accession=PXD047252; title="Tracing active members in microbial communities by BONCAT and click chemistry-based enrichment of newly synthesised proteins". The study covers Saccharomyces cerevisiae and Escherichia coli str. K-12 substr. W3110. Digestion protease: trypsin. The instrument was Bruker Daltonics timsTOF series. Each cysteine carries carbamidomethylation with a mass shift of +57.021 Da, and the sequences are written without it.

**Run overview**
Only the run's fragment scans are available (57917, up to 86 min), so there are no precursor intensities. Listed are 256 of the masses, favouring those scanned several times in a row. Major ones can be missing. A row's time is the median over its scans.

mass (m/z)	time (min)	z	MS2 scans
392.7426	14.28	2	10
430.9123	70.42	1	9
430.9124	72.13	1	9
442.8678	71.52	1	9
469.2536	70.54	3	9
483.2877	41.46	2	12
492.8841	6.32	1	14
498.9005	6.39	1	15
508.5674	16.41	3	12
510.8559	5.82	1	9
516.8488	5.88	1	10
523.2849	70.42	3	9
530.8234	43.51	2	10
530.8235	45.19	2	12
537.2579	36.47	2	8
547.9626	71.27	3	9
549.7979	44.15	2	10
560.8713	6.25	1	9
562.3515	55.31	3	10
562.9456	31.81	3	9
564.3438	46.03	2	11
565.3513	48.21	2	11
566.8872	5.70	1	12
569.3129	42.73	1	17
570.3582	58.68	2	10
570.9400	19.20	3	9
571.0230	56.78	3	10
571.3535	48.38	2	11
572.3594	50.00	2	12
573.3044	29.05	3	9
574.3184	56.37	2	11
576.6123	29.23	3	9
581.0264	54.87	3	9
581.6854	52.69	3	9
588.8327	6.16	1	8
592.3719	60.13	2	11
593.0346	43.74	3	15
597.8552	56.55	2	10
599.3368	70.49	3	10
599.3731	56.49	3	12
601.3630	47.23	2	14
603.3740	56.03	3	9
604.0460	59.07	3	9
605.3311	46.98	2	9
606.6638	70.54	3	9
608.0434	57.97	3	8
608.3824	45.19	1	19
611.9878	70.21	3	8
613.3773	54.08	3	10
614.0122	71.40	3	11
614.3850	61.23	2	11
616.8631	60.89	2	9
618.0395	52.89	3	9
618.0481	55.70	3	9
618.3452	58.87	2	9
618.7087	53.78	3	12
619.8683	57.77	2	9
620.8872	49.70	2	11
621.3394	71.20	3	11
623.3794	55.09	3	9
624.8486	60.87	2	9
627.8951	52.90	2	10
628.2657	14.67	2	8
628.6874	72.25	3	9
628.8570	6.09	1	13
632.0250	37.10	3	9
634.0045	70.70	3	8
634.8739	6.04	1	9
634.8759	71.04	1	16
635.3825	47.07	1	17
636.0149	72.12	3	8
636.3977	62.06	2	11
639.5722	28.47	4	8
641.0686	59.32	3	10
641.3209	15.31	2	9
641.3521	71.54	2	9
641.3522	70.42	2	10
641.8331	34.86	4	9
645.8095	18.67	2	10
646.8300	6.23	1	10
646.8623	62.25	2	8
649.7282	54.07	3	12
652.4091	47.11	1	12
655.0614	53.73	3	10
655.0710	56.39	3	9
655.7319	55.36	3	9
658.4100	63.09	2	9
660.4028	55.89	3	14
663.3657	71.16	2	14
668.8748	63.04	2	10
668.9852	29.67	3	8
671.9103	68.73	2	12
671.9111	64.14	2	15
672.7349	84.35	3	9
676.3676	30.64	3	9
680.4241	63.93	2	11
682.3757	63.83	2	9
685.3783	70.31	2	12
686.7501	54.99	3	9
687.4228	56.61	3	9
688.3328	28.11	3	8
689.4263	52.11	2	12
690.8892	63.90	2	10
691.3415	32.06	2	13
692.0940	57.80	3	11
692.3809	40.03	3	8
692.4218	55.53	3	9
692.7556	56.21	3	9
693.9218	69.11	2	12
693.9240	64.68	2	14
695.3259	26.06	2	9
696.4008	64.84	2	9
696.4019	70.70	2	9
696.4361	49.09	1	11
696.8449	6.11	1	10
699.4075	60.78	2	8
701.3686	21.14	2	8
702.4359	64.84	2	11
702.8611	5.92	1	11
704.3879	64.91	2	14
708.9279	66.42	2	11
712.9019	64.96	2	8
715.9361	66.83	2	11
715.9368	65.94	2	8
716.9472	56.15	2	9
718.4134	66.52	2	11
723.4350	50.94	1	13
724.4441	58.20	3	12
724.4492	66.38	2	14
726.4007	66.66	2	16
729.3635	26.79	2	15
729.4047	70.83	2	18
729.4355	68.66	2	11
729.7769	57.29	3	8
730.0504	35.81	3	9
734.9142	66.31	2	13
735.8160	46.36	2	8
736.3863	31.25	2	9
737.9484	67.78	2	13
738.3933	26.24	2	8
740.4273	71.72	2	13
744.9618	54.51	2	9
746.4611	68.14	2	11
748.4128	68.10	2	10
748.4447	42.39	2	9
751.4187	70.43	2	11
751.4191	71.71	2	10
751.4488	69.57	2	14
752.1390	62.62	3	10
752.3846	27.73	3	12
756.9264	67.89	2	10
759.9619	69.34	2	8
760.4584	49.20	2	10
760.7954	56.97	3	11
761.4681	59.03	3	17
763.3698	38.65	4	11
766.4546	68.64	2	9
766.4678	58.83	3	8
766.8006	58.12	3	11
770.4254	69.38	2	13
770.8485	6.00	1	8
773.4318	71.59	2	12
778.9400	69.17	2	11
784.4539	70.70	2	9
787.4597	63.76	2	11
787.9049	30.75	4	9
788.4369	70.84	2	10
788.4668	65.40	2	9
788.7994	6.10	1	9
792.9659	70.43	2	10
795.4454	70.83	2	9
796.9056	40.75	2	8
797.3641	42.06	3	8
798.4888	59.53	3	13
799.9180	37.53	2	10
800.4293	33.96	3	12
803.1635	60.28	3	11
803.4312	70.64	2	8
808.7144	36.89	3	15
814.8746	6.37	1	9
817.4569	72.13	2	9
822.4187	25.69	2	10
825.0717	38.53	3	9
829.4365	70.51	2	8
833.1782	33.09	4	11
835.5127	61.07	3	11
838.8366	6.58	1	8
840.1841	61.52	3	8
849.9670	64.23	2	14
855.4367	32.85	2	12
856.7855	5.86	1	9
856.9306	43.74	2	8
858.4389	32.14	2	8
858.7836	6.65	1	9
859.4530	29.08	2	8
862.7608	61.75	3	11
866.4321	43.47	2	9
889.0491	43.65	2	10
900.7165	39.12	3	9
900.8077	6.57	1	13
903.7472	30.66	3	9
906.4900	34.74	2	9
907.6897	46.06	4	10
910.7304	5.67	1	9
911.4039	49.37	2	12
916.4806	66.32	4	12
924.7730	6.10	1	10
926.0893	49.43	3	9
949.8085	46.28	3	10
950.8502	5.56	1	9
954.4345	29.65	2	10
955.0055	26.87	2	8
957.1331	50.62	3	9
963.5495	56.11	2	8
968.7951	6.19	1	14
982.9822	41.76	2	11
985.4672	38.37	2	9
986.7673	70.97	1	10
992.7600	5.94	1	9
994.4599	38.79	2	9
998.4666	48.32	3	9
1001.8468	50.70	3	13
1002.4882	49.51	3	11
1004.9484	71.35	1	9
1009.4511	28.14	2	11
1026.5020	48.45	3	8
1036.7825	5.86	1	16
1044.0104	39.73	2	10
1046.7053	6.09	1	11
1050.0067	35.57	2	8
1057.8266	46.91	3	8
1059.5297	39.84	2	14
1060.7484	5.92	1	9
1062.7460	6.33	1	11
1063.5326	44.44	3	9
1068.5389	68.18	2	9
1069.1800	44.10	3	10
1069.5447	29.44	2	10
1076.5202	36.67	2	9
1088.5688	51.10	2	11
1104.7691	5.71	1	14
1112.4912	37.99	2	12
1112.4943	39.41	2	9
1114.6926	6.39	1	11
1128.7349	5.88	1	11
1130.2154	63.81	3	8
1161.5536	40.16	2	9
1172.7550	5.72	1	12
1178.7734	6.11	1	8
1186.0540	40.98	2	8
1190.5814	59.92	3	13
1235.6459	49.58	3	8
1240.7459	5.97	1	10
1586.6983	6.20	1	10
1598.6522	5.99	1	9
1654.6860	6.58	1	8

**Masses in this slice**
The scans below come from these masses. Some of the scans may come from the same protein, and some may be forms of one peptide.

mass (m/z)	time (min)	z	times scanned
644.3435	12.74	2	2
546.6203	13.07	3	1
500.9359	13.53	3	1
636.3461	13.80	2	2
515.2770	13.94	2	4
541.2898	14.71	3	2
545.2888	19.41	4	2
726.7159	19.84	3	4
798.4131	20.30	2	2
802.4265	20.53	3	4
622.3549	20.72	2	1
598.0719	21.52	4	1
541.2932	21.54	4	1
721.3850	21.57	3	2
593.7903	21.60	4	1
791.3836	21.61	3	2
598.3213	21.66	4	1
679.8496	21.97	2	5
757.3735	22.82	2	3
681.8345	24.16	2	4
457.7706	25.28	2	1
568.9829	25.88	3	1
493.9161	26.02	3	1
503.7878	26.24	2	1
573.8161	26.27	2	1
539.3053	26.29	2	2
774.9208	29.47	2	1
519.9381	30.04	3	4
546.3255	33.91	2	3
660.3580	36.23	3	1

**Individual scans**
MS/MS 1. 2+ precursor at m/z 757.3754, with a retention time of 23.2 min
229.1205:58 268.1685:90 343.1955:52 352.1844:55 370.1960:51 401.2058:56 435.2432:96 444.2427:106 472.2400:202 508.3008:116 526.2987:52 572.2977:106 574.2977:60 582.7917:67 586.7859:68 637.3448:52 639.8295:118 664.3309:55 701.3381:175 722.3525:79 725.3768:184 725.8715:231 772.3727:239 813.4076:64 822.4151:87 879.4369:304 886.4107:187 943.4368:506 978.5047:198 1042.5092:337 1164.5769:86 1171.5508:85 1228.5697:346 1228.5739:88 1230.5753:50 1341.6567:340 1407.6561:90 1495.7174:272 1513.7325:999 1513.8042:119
Annotation:
mz,ion
435.2432,y3
572.2977,y4
701.3381,y5
772.3727,y6
886.4107,y7
943.4368,y8
1042.5092,y9
1171.5508,y10
1228.5739,y11
1341.6567,y12
343.1955,b4
472.2400,b5
813.4076,b9
508.3008,y4-64
637.3448,y5-64
822.4151,y7-64
879.4369,y8-64
978.5047,y9-64
1164.5769,y11-64
268.1685,b3-18
444.2427,a5
725.3768,precursor-64(2+)
1513.7325,precursor
401.2058,internal-TLGE
Top hit: ATLGEVGNAEHM(+15.99)LR, probability 99%

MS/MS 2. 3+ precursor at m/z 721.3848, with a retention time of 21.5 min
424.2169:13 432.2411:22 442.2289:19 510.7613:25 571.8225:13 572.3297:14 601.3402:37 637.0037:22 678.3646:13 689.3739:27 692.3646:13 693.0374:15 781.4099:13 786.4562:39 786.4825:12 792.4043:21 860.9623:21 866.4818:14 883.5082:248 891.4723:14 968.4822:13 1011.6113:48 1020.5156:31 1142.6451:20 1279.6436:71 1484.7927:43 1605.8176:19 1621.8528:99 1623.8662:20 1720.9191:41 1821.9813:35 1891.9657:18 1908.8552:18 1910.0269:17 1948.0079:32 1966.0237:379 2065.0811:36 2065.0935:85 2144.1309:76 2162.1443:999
Annotation:
mz,ion
601.3402,y6
786.4562,y8
883.5082,y9
1011.6113,y10
1142.6451,y11
571.8225,y11(2+)
1484.7927,y14
1621.8528,y15
1720.9191,y16
860.9623,y16(2+)
1821.9813,y17
637.0037,y18(3+)
1966.0237,y19
2065.0935,y20
442.2289,b5
678.3646,b7
792.4043,b8
891.4723,b9
1020.5156,b10
510.7613,b10(2+)
1279.6436,b12
781.4099,b15(2+)
866.4818,y9-17
1891.9657,y18-17
1948.0079,y19-18
424.2169,b5-18
2162.1443,precursor
572.3297,y11(2+)+i
Top hit: PVGSTVHNVEMKPGKGGQLAR, probability 99%

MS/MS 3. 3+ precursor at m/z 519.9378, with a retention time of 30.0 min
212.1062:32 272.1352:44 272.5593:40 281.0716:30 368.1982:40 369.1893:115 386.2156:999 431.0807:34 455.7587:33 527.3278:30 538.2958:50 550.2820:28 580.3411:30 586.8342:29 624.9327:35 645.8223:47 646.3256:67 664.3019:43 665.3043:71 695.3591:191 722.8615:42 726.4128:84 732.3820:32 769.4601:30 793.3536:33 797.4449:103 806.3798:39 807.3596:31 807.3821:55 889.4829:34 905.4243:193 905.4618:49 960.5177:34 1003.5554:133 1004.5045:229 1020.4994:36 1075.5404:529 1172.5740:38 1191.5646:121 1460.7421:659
Annotation:
mz,ion
386.2156,y3
664.3019,y5
793.3536,y6
1191.5646,y9
645.8223,y10(2+)
695.3591,y11(2+)
1460.7421,y12
1172.5740,b10
272.1352,y2-17
369.1893,y3-17
646.3256,y10(2+)+i
Top hit: PAVVERLEYDPNR, probability 99%

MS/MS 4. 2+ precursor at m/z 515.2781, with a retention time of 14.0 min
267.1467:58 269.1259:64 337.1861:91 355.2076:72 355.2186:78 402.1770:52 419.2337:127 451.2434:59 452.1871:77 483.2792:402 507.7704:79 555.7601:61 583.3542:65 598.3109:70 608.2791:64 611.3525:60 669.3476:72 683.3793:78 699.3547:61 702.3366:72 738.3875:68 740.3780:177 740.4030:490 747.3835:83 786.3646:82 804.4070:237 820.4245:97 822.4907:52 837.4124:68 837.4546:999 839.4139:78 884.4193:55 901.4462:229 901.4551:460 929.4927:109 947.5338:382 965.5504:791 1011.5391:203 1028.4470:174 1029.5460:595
Annotation:
mz,ion
747.3835,y6
804.4070,y7
901.4551,y8
611.3525,b6
355.2076,y3-64
402.1770,y3-17
683.3793,y6-64
740.4030,y7-64
837.4546,y8-64
884.4193,y8-17
837.4124,b8-18
583.3542,a6
483.2792,precursor-64(2+)
1029.5460,precursor
Top hit: KPGNTLPM(+15.99)R, probability 85%

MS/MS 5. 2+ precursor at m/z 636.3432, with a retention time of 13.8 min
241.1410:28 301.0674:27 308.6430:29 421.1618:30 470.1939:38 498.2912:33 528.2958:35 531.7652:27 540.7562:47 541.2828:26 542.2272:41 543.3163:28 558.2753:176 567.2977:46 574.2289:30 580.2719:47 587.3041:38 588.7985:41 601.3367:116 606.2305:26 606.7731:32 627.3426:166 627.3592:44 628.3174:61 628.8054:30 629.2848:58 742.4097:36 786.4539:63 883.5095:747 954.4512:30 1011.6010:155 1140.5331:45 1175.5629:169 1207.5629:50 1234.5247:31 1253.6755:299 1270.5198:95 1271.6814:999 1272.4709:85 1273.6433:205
Relative to scan 2, this peptide measures about 890.46 Da lighter. Shared peaks include scan 2's y6, y8, y9 and y10.
Annotation:
mz,ion
601.3367,y6
786.4539,y8
883.5095,y9
1011.6010,y10
627.3426,precursor-18(2+)
1271.6814,precursor
Top hit: EMKPGKGGQLAR, probability 70%

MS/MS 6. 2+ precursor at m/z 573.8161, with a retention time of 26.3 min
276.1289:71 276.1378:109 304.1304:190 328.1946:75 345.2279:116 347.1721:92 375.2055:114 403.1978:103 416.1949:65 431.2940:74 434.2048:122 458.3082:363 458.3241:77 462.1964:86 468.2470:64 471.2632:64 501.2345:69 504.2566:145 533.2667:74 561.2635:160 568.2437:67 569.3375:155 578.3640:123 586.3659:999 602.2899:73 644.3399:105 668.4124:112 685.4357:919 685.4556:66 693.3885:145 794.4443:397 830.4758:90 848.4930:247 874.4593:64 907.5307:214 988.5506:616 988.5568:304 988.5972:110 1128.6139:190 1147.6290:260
Annotation:
mz,ion
345.2279,y3
458.3082,y4
586.3659,y5
685.4357,y6
848.4930,y7
988.5568,y9
462.1964,b5
561.2635,b6
328.1946,y3-17
569.3375,y5-17
668.4124,y6-17
434.2048,a5
304.1304,internal-GT(-18.01)Y
403.1978,internal-GT(-18.01)YV
Top hit: SAGT(-18.01)YVQIVAR, probability 75% / S(-18.01)AGTYVQIVAR, probability 10%
Positional isomers that this scan does not fully resolve.

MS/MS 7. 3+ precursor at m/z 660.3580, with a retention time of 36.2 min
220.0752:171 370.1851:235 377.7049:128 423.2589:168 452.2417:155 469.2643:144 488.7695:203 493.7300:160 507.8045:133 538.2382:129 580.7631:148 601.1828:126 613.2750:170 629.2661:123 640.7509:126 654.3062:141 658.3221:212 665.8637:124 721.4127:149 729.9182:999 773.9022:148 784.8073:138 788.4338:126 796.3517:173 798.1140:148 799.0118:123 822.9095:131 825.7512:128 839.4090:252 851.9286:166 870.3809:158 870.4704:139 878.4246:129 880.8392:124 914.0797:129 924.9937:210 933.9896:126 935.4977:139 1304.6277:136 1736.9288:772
Annotation:
mz,ion
423.2589,y3
729.9182,y13(2+)
1736.9288,y15
580.7631,b10(2+)
721.4127,y13-17(2+)
924.9937,y16-17(2+)
Top hit: LEYDPNRSANIALVLYK, probability 30%

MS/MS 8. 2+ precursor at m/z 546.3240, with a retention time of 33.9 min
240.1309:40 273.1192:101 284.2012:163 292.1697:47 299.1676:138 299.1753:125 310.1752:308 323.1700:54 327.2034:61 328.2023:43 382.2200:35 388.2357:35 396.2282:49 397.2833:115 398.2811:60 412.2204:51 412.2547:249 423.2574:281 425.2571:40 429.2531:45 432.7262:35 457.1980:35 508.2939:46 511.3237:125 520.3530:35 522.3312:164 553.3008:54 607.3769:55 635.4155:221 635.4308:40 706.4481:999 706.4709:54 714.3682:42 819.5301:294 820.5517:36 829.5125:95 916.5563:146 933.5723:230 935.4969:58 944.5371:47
Annotation:
mz,ion
310.1752,y2
423.2574,y3
522.3312,y4
635.4155,y5
706.4481,y6
819.5301,y7
933.5723,y8
273.1192,b3
916.5563,y8-17
553.3008,b6-17
412.2547,internal-NIAL
Top hit: SANIALVLYK, probability 99%

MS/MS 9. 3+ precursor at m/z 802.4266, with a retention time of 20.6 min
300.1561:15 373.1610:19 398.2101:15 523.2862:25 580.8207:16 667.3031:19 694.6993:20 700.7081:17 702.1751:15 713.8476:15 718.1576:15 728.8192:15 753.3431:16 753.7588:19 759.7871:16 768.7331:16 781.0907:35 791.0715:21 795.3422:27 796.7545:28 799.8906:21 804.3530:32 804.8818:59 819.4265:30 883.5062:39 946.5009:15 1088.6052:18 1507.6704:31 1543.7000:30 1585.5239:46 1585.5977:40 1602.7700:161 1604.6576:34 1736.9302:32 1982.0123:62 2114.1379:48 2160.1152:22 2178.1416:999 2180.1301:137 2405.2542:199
Annotation:
mz,ion
883.5062,y9
819.4265,y15(2+)
1736.9302,y16
1982.0123,y19
2178.1416,y21
2160.1152,b21
2114.1379,y21-64
781.0907,precursor-64(3+)
796.7545,precursor-17(3+)
2405.2542,precursor
Top hit: NIPVGSTVHNVEM(+15.99)KPGKGGQLAR, probability 90%

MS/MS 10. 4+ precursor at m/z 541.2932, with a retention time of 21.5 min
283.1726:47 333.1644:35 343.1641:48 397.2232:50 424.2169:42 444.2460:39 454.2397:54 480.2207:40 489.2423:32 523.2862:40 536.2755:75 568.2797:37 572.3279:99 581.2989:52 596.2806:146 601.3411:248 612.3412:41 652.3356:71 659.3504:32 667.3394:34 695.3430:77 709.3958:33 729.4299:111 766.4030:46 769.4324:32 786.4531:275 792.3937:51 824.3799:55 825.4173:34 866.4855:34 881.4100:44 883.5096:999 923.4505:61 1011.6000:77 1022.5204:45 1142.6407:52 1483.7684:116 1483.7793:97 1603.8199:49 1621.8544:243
Same neutral mass as scan 2, at another charge and at about the same time. Recurring here: scan 2's b8, y6, y8, y9, y10, y11 and y15.
Annotation:
mz,ion
601.3411,y6
729.4299,y7
786.4531,y8
883.5096,y9
1011.6000,y10
1142.6407,y11
1621.8544,y15
792.3937,b8
769.4324,y8-17
866.4855,y9-17
1603.8199,y15-18
424.2169,b5-18
523.2862,b6-18
283.1726,internal-KPG
480.2207,internal-HNVE
Top hit: PVGSTVHNVEMKPGKGGQLAR, probability 90%

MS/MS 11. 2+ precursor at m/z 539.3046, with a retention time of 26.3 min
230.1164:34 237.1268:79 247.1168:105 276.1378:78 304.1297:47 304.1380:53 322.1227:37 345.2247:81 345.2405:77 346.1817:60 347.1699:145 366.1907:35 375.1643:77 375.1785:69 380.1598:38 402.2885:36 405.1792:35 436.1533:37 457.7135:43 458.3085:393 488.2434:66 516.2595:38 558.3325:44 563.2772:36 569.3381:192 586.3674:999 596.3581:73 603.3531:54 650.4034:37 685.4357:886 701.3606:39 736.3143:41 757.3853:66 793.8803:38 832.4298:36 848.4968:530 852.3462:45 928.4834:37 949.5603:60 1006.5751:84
Annotation:
mz,ion
345.2247,y3
458.3085,y4
586.3674,y5
685.4357,y6
848.4968,y7
1006.5751,y9
230.1164,b3
569.3381,y5-17
375.1643,b4-18
Top hit: AGTYVQIVAR, probability 99%

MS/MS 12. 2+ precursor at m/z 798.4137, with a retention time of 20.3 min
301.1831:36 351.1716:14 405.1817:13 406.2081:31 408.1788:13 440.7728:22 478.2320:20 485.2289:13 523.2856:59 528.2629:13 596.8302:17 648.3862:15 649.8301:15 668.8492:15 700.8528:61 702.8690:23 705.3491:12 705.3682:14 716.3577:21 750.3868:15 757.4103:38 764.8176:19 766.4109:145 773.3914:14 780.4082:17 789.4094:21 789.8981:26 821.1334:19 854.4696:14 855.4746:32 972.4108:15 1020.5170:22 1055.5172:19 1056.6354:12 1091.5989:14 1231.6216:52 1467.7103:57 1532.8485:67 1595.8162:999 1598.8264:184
Annotation:
mz,ion
301.1831,y3
705.3491,y6
1055.5172,y9
528.2629,y9(2+)
854.4696,y8-64
523.2856,b6-18
1231.6216,b12-64
766.4109,precursor-64(2+)
789.4094,precursor-18(2+)
789.8981,precursor-17(2+)
Top hit: PVGSTVHNVEM(+15.99)KPGK, probability 85%

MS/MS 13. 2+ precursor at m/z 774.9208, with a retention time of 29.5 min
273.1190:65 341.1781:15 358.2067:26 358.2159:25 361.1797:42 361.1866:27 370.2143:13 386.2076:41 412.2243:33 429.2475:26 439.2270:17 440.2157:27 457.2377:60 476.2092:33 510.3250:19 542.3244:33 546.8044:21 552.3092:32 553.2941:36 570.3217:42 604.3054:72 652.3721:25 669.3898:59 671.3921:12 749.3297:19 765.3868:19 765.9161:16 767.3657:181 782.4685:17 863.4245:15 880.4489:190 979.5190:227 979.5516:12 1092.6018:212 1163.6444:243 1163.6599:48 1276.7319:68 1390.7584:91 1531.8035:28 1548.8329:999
Compared with scan 8, this peptide measures about 457.19 Da heavier. Shared peaks include scan 8's b3. Shifted by that mass: scan 8's y2 to 767.3657 (y6 here), y3 to 880.4489 (y7 here), y4 to 979.5190 (y8 here), y5 to 1092.6018 (y9 here), y6 to 1163.6444 (y10 here).
Annotation:
mz,ion
361.1797,y3
476.2092,y4
604.3054,y5
767.3657,y6
880.4489,y7
979.5190,y8
1092.6018,y9
546.8044,y9(2+)
1163.6444,y10
1276.7319,y11
1390.7584,y12
273.1190,b3
386.2076,b4
457.2377,b5
570.3217,b6
669.3898,b7
782.4685,b8
863.4245,y7-17
439.2270,b5-18
440.2157,b5-17
552.3092,b6-18
553.2941,b6-17
652.3721,b7-17
358.2067,a4
429.2475,a5
542.3244,a6
765.9161,precursor-18(2+)
1548.8329,precursor
Top hit: SANIALVLYKDGER, probability 99%

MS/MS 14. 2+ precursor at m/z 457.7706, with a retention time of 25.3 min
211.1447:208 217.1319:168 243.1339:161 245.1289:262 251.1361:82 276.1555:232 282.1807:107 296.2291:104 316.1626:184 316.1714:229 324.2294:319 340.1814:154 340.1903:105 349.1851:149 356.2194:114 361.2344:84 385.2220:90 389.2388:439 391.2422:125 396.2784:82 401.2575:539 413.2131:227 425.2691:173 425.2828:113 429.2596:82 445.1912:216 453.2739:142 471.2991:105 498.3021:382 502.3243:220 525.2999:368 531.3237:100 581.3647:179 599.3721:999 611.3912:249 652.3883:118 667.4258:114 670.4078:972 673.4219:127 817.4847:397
Annotation:
mz,ion
276.1555,y2
389.2388,y3
502.3243,y4
599.3721,y5
670.4078,y6
817.4847,y7
245.1289,b2
316.1626,b3
413.2131,b4
581.3647,y5-18
217.1319,a2
385.2220,a4
211.1447,internal-PL
243.1339,internal-LE
282.1807,internal-APL
324.2294,internal-PLL
356.2194,internal-LLE
Top hit: PFAPLLEK, probability 99%

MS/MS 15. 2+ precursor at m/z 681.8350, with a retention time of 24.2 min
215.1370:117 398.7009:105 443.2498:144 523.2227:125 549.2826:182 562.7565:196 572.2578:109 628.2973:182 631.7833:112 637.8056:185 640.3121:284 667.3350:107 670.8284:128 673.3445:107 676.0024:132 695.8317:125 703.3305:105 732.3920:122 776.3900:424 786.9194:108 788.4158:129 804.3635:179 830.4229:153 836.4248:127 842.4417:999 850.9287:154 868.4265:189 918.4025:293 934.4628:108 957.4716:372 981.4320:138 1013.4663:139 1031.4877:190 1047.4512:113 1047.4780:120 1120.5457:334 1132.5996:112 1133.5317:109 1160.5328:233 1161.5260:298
Annotation:
mz,ion
842.4417,y8
957.4716,y9
1120.5457,y10
1160.5328,b10
572.2578,b10-17(2+)
628.2973,b11-18(2+)
215.1370,a2
640.3121,internal-PNRSAN
1161.5260,b10+i
Top hit: LEYDPNRSANIA, probability 85%

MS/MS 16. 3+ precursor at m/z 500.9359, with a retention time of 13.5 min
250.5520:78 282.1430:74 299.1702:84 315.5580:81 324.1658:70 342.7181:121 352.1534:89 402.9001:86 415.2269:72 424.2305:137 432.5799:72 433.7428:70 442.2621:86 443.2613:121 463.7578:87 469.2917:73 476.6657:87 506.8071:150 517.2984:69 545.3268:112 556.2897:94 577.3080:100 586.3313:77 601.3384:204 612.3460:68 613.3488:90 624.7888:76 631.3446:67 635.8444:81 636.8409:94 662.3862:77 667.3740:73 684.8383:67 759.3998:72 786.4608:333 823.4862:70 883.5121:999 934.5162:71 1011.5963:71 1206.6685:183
Compared with scan 2, this peptide measures about 661.35 Da lighter. The peaks in common include scan 2's y6, y8, y9 and y10.
Annotation:
mz,ion
601.3384,y6
786.4608,y8
883.5121,y9
442.2621,y9(2+)
1011.5963,y10
469.2917,y4-18
433.7428,y9-17(2+)
635.8444,y12-17(2+)
299.1702,internal-GQL
Top hit: NVEM(+15.99)KPGKGGQLAR, probability 80%

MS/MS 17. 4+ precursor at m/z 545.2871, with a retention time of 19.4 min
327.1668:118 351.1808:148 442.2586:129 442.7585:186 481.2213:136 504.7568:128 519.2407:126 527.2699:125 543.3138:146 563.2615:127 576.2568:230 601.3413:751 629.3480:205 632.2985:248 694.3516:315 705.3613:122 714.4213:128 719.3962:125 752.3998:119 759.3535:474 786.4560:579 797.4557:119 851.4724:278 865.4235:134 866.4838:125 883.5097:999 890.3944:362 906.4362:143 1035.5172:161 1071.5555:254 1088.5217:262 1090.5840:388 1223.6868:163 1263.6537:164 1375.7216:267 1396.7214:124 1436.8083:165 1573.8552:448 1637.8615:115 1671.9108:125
Compared with scan 10, the neutral mass is about 15.98 Da heavier. Shared peaks include that scan's y6, y8 and y9. Moved by the same mass: that scan's y15 to 1637.8615.
Annotation:
mz,ion
601.3413,y6
786.4560,y8
883.5097,y9
442.2586,y9(2+)
1637.8615,y15
866.4838,y9-17
1223.6868,y12-64
1573.8552,y15-64
Top hit: PVGSTVHNVEM(+15.99)KPGKGGQLAR, probability 55%

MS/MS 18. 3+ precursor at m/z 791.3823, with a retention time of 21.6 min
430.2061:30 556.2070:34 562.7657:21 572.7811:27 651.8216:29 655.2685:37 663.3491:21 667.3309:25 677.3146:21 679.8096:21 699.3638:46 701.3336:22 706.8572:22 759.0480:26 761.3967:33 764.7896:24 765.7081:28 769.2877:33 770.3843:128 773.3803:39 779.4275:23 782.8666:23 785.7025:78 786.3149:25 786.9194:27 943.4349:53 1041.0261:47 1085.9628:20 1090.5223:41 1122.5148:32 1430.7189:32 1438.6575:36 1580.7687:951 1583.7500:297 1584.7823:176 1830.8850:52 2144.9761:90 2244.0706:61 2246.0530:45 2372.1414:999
Annotation:
mz,ion
701.3336,y5
943.4349,y8
2144.9761,y19
2244.0706,y20
1122.5148,y20(2+)
430.2061,b7(2+)
572.7811,b10(2+)
1583.7500,b15-17
1090.5223,b20-18(2+)
785.7025,precursor-17(3+)
2372.1414,precursor
Top hit: KVEADCRATLGEVGNAEHM(+15.99)LR, probability 90%

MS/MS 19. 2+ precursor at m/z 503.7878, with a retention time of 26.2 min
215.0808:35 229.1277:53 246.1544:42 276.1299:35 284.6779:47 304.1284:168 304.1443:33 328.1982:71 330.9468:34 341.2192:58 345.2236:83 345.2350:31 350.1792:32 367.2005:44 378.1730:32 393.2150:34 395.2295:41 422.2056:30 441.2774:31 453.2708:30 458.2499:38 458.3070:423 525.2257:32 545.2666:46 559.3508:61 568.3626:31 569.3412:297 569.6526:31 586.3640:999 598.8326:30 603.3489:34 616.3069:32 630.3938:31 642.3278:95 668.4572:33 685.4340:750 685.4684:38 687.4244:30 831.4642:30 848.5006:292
Against scan 11, this peptide measures about 71.03 Da lighter. The peaks in common include scan 11's y3, y4, y5, y6 and y7.
Annotation:
mz,ion
246.1544,y2
345.2236,y3
458.3070,y4
586.3640,y5
685.4340,y6
848.5006,y7
229.1277,y2-17
328.1982,y3-17
441.2774,y4-17
569.3412,y5-17
831.4642,y7-17
304.1284,b3-18
341.2192,internal-VQI
Top hit: GTYVQIVAR, probability 99%

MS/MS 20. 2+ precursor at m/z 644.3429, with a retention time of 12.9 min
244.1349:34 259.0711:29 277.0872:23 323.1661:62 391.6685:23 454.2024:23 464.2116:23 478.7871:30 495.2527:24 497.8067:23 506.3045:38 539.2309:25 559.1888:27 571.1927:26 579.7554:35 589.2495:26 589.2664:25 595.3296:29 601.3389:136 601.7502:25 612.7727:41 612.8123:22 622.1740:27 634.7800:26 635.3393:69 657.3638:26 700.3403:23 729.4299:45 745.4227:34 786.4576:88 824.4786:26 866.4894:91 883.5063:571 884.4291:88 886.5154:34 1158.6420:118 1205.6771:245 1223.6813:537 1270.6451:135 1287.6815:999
Against scan 2, this peptide measures about 874.46 Da lighter. Shared peaks include scan 2's y6, y8 and y9.
Annotation:
mz,ion
601.3389,y6
729.4299,y7
786.4576,y8
883.5063,y9
506.3045,y10(2+)
1158.6420,y11
277.0872,b2
866.4894,y9-17
259.0711,b2-18
495.2527,b5-64
635.3393,precursor-18(2+)
1287.6815,precursor
Top hit: EM(+15.99)KPGKGGQLAR, probability 99%

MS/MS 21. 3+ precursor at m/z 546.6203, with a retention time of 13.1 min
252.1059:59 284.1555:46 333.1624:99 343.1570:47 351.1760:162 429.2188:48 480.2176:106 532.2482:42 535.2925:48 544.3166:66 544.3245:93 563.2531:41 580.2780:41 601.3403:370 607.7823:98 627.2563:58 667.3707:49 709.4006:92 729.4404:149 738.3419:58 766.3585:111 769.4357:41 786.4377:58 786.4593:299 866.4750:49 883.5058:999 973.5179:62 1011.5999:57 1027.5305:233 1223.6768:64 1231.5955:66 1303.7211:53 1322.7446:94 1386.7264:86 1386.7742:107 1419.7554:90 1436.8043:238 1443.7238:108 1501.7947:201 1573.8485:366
Against scan 20, the neutral mass is about 350.17 Da heavier. Recurring here: scan 20's y6, y7, y8 and y9. Moved by the same mass: that scan's b2 to 627.2563 (b5 here).
Annotation:
mz,ion
544.3166,y5
601.3403,y6
729.4404,y7
786.4593,y8
883.5058,y9
1011.5999,y10
252.1059,b2
351.1760,b3
480.2176,b4
627.2563,b5
769.4357,y8-17
866.4750,y9-17
1223.6768,y12-64
1322.7446,y13-64
333.1624,b3-18
563.2531,b5-64
973.5179,b9-64
343.1570,internal-NVE
Top hit: HNVEM(+15.99)KPGKGGQLAR, probability 99%

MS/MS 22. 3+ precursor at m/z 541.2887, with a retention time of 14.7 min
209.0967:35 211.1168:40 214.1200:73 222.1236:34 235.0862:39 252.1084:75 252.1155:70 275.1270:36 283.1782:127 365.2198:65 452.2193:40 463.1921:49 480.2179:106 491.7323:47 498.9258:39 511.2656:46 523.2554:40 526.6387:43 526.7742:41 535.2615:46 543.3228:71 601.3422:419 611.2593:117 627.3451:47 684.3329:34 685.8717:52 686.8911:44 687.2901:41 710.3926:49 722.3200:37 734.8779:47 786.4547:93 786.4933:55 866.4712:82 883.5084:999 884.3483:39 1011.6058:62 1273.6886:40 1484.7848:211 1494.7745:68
Relative to scan 21, the neutral mass is about 15.99 Da lighter. Shared peaks include that scan's b2, b4, y6, y8, y9 and y10. Shifted by that mass: scan 21's b5 to 611.2593.
Annotation:
mz,ion
601.3422,y6
365.2198,y7(2+)
786.4547,y8
883.5084,y9
1011.6058,y10
685.8717,y13(2+)
1484.7848,y14
252.1084,b2
480.2179,b4
611.2593,b5
511.2656,b9(2+)
866.4712,y9-17
627.3451,y12-18(2+)
235.0862,b2-17
463.1921,b4-17
722.3200,b6-17
214.1200,internal-NV
283.1782,internal-KPG
Top hit: HNVEMKPGKGGQLAR, probability 99%

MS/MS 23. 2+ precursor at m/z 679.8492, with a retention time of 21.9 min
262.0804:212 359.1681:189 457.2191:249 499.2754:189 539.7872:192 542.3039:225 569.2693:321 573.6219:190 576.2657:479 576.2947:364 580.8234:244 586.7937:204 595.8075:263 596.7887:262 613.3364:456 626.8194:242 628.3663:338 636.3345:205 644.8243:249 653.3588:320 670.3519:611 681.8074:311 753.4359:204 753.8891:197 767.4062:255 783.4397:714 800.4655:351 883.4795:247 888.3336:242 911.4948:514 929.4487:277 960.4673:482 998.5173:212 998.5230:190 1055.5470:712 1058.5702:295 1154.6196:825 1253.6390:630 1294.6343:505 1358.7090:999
Annotation:
mz,ion
576.2657,y6
542.3039,b6
670.3519,b7
783.4397,b8
911.4948,b9
998.5230,b10
1055.5470,b11
1154.6196,b12
626.8194,b13-17(2+)
Top hit: GLKAGDQIQSGVDA, probability 99%

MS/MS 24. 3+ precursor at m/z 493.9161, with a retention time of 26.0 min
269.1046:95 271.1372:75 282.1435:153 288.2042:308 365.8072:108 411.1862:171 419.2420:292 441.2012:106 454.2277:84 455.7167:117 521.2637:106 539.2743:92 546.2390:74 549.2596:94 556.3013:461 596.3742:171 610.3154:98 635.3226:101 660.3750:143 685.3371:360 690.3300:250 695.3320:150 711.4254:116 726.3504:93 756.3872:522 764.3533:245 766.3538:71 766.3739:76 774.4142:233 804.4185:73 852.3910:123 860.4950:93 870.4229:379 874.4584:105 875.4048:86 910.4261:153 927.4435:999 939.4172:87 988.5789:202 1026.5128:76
Annotation:
mz,ion
288.2042,y2
419.2420,y3
556.3013,y4
685.3371,y5
756.3872,y6
870.4229,y7
927.4435,y8
1026.5128,y9
454.2277,b5
610.3154,b7
539.2743,y4-17
455.7167,y8-17(2+)
269.1046,internal-HM
271.1372,internal-VGN
Top hit: AT(-18.01)LGEVGNAEHMLR, probability 60% / ATLGE(-18.01)VGNAEHMLR, probability 30%
Positional isomers that this scan does not fully resolve.

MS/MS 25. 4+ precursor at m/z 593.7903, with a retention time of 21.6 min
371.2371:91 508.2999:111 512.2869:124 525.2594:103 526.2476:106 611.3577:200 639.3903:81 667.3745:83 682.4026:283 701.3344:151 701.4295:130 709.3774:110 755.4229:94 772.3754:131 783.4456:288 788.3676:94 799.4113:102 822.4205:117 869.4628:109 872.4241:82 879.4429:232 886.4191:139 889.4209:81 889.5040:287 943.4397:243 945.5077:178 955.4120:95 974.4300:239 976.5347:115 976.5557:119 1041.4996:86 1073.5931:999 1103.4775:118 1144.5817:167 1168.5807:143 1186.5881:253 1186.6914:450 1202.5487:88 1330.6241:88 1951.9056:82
Relative to scan 1, this peptide measures about 858.40 Da heavier. The peaks in common include scan 1's y5, y6, y7 and y8. Moved by the same mass: scan 1's b5 to 1330.6241 (b12 here).
Annotation:
mz,ion
701.3344,y5
772.3754,y6
886.4191,y7
943.4397,y8
1144.5817,b10
1330.6241,b12
371.2371,y3-64
508.2999,y4-64
822.4205,y7-64
879.4429,y8-64
525.2594,b5-18
526.2476,b5-17
Top hit: KVEADCRATLGEVGNAEHM(+15.99)LR, probability 90%

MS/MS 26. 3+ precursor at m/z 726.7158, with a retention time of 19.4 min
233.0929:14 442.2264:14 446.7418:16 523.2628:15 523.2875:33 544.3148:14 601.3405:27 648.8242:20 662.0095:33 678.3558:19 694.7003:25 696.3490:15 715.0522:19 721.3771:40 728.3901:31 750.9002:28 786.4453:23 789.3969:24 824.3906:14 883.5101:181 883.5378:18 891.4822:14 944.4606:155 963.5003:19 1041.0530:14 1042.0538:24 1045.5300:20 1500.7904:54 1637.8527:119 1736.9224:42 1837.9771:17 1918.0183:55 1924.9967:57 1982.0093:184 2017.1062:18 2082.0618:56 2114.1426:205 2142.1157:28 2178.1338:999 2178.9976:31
Compared with scan 10, the neutral mass is about 15.98 Da heavier. Recurring here: that scan's y6, y8 and y9. Moved by the same mass: that scan's y15 to 1637.8527.
Annotation:
mz,ion
544.3148,y5
601.3405,y6
786.4453,y8
883.5101,y9
1500.7904,y14
750.9002,y14(2+)
1637.8527,y15
1736.9224,y16
1837.9771,y17
1924.9967,y18
1982.0093,y19
1041.0530,y20(2+)
442.2264,b5
678.3558,b7
891.4822,b9
789.3969,b15(2+)
1918.0183,y19-64
523.2875,b6-18
2178.1338,precursor
Top hit: PVGSTVHNVEM(+15.99)KPGKGGQLAR, probability 99%

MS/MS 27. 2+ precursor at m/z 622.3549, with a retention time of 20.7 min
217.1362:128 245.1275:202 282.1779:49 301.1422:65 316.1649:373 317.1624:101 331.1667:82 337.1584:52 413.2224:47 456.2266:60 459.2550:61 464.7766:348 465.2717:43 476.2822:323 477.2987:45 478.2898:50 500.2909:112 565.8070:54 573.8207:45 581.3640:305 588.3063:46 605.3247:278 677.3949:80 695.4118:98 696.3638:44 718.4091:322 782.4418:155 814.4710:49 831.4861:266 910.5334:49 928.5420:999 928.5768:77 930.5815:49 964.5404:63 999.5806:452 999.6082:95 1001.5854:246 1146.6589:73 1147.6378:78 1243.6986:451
Compared with scan 14, this peptide measures about 329.17 Da heavier. Shared peaks include scan 14's b2, b3 and b4. Moved by the same mass: scan 14's y2 to 605.3247 (y5 here), y3 to 718.4091 (y6 here), y4 to 831.4861 (y7 here), y5 to 928.5420 (y8 here), y6 to 999.5806 (y9 here).
Annotation:
mz,ion
476.2822,y4
605.3247,y5
718.4091,y6
831.4861,y7
928.5420,y8
464.7766,y8(2+)
999.5806,y9
500.2909,y9(2+)
1146.6589,y10
573.8207,y10(2+)
245.1275,b2
316.1649,b3
413.2224,b4
459.2550,y4-17
814.4710,y7-17
910.5334,y8-18
217.1362,a2
1243.6986,precursor
282.1779,internal-APL
581.3640,internal-PLLEK
695.4118,internal-PLLEKN
Top hit: PFAPLLEKNSK, probability 99%

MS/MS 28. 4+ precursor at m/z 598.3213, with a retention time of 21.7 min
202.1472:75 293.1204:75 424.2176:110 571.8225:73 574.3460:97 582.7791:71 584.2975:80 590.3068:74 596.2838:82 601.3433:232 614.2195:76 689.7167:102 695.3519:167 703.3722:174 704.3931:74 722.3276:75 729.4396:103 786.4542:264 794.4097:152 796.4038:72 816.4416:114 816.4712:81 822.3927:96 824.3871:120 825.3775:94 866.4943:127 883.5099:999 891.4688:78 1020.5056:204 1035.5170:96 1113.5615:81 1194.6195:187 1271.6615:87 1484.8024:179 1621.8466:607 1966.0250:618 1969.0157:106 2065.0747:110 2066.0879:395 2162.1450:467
Annotation:
mz,ion
601.3433,y6
729.4396,y7
786.4542,y8
883.5099,y9
571.8225,y11(2+)
1484.8024,y14
1621.8466,y15
1966.0250,y19
2065.0747,y20
2162.1450,y21
1020.5056,b10
866.4943,y9-17
794.4097,b15-17(2+)
Top hit: N(+0.98)IPVGSTVHNVEMKPGKGGQLAR, probability 40% / NIPVGSTVHNVEMKPGKGGQLAR as its M+1 isotope, probability 35% / NIPVGSTVHN(+0.98)VEMKPGKGGQLAR, probability 15%

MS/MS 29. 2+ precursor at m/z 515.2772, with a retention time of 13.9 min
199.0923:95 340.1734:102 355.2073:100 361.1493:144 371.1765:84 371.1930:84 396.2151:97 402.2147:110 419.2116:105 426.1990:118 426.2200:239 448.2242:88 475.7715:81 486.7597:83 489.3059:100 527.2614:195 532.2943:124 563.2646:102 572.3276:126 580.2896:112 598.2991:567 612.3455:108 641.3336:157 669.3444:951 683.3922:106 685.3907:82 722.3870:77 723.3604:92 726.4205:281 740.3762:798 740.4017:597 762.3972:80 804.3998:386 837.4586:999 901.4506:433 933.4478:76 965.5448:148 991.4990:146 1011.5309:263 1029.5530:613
Annotation:
mz,ion
419.2116,y3
532.2943,y4
804.3998,y7
901.4506,y8
355.2073,y3-64
740.4017,y7-64
837.4586,y8-64
1029.5530,precursor
Top hit: KPGNTLPM(+15.99)R, probability 70%

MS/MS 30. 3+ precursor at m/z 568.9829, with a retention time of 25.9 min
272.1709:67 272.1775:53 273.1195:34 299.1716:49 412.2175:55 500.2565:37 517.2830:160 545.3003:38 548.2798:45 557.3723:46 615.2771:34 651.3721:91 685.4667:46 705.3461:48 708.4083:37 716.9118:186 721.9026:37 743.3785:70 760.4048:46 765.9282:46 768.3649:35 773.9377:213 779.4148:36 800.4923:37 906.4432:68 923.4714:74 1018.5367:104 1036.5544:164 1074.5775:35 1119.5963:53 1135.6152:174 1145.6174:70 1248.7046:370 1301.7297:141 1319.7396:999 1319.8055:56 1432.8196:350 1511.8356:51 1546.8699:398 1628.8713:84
Against scan 13, the neutral mass is about 156.10 Da heavier. The peaks in common include that scan's b3. Shifted by that mass: scan 13's y3 to 517.2830 (y4 here), y5 to 760.4048 (y6 here), y6 to 923.4714 (y7 here), y7 to 1036.5544 (y8 here), y8 to 1135.6152 (y9 here).
Annotation:
mz,ion
517.2830,y4
760.4048,y6
923.4714,y7
1036.5544,y8
1135.6152,y9
1248.7046,y10
1319.7396,y11
1432.8196,y12
716.9118,y12(2+)
1546.8699,y13
773.9377,y13(2+)
273.1195,b3
500.2565,y4-17
615.2771,y5-17
743.3785,y6-17
906.4432,y7-17
1018.5367,y8-18
1301.7297,y11-18
708.4083,y12-17(2+)
299.1716,internal-ANI
Top hit: SANIALVLYKDGERR, probability 99%

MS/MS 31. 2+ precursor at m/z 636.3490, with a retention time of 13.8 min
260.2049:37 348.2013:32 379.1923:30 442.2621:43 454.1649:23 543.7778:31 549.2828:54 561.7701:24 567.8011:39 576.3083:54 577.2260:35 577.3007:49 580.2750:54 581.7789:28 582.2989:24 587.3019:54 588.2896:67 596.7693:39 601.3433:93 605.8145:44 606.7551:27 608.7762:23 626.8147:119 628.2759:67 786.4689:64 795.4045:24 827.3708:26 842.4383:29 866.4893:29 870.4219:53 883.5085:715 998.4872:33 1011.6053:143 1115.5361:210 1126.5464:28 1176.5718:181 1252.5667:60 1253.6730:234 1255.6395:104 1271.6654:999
Against scan 20, the neutral mass is about 15.99 Da lighter. Shared peaks include scan 20's y6, y8 and y9.
Annotation:
mz,ion
601.3433,y6
786.4689,y8
883.5085,y9
442.2621,y9(2+)
1011.6053,y10
549.2828,b11(2+)
866.4893,y9-17
Top hit: EMKPGKGGQLAR, probability 85%

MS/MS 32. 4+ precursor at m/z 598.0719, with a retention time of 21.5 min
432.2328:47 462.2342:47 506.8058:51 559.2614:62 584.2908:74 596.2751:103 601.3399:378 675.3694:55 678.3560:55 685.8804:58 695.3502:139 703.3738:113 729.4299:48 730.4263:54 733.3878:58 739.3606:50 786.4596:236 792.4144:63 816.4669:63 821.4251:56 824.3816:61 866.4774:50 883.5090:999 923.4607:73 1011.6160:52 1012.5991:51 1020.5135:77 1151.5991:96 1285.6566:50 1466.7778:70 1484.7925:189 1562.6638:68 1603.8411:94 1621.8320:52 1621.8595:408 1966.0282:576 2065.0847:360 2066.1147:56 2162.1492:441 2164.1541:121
Against scan 9, the neutral mass is about 16.00 Da lighter. Shared peaks include scan 9's y9. Shifted by that mass: that scan's y19 to 1966.0282, y21 to 2162.1492.
Annotation:
mz,ion
601.3399,y6
729.4299,y7
786.4596,y8
883.5090,y9
1011.6160,y10
685.8804,y13(2+)
1484.7925,y14
1621.8595,y15
1966.0282,y19
2065.0847,y20
2162.1492,y21
1603.8411,b15
866.4774,y9-17
1466.7778,y14-18
Top hit: NIPVGSTVHNVEMKPGKGGQLAR, probability 99%

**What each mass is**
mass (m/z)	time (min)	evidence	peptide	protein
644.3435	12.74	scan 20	EM(+15.99)KPGKGGQLAR	rplB
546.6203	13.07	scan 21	HNVEM(+15.99)KPGKGGQLAR	rplB
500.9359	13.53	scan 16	NVEM(+15.99)KPGKGGQLAR (uncertain)	rplB, if the peptide is right
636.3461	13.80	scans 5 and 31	EMKPGKGGQLAR	rplB
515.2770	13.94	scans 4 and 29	KPGNTLPM(+15.99)R	rplB
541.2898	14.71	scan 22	HNVEMKPGKGGQLAR	rplB
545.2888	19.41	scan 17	PVGSTVHNVEM(+15.99)KPGKGGQLAR (uncertain)	rplB, if the peptide is right
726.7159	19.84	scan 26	PVGSTVHNVEM(+15.99)KPGKGGQLAR	rplB
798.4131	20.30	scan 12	PVGSTVHNVEM(+15.99)KPGK	rplB
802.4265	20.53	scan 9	NIPVGSTVHNVEM(+15.99)KPGKGGQLAR	rplB
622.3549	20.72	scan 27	PFAPLLEKNSK	rplB
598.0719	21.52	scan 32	NIPVGSTVHNVEMKPGKGGQLAR	rplB
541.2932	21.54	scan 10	PVGSTVHNVEMKPGKGGQLAR	rplB
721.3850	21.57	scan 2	PVGSTVHNVEMKPGKGGQLAR	rplB
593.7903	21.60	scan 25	KVEADCRATLGEVGNAEHM(+15.99)LR	rplB
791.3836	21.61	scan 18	KVEADCRATLGEVGNAEHM(+15.99)LR	rplB
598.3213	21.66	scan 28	N(+0.98)IPVGSTVHNVEMKPGKGGQLAR (modification uncertain)	rplB
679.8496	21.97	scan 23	GLKAGDQIQSGVDA	rplB
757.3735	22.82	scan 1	ATLGEVGNAEHM(+15.99)LR	rplB
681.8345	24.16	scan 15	LEYDPNRSANIA	rplB
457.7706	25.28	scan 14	PFAPLLEK	rplB
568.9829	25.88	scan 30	SANIALVLYKDGERR	rplB
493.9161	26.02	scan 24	AT(-18.01)LGEVGNAEHMLR (site uncertain)	rplB
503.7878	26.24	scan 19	GTYVQIVAR	rplB
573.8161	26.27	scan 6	SAGT(-18.01)YVQIVAR (site uncertain)	rplB
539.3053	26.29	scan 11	AGTYVQIVAR	rplB
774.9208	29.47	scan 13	SANIALVLYKDGER	rplB
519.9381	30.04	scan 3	PAVVERLEYDPNR	rplB
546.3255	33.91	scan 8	SANIALVLYK	rplB
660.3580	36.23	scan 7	LEYDPNRSANIALVLYK (only a guess)	rplB, if the peptide is right

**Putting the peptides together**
- Scans 1, 2, 3, 4, 6, 8, 9, 10, 11, 12, 13, 14, 15, 18, 19, 20, 21, 22, 23, 24, 25, 26, 27, 28, 30, 31 and 32: 19 peptides of Large ribosomal subunit protein uL2 (rplB, P60424). These scans cover residues 29-39, 75-102, 109-122, 125-167 and 183-203 of its 273 residues. Scans 5, 7, 16, 17 and 29 may belong here too.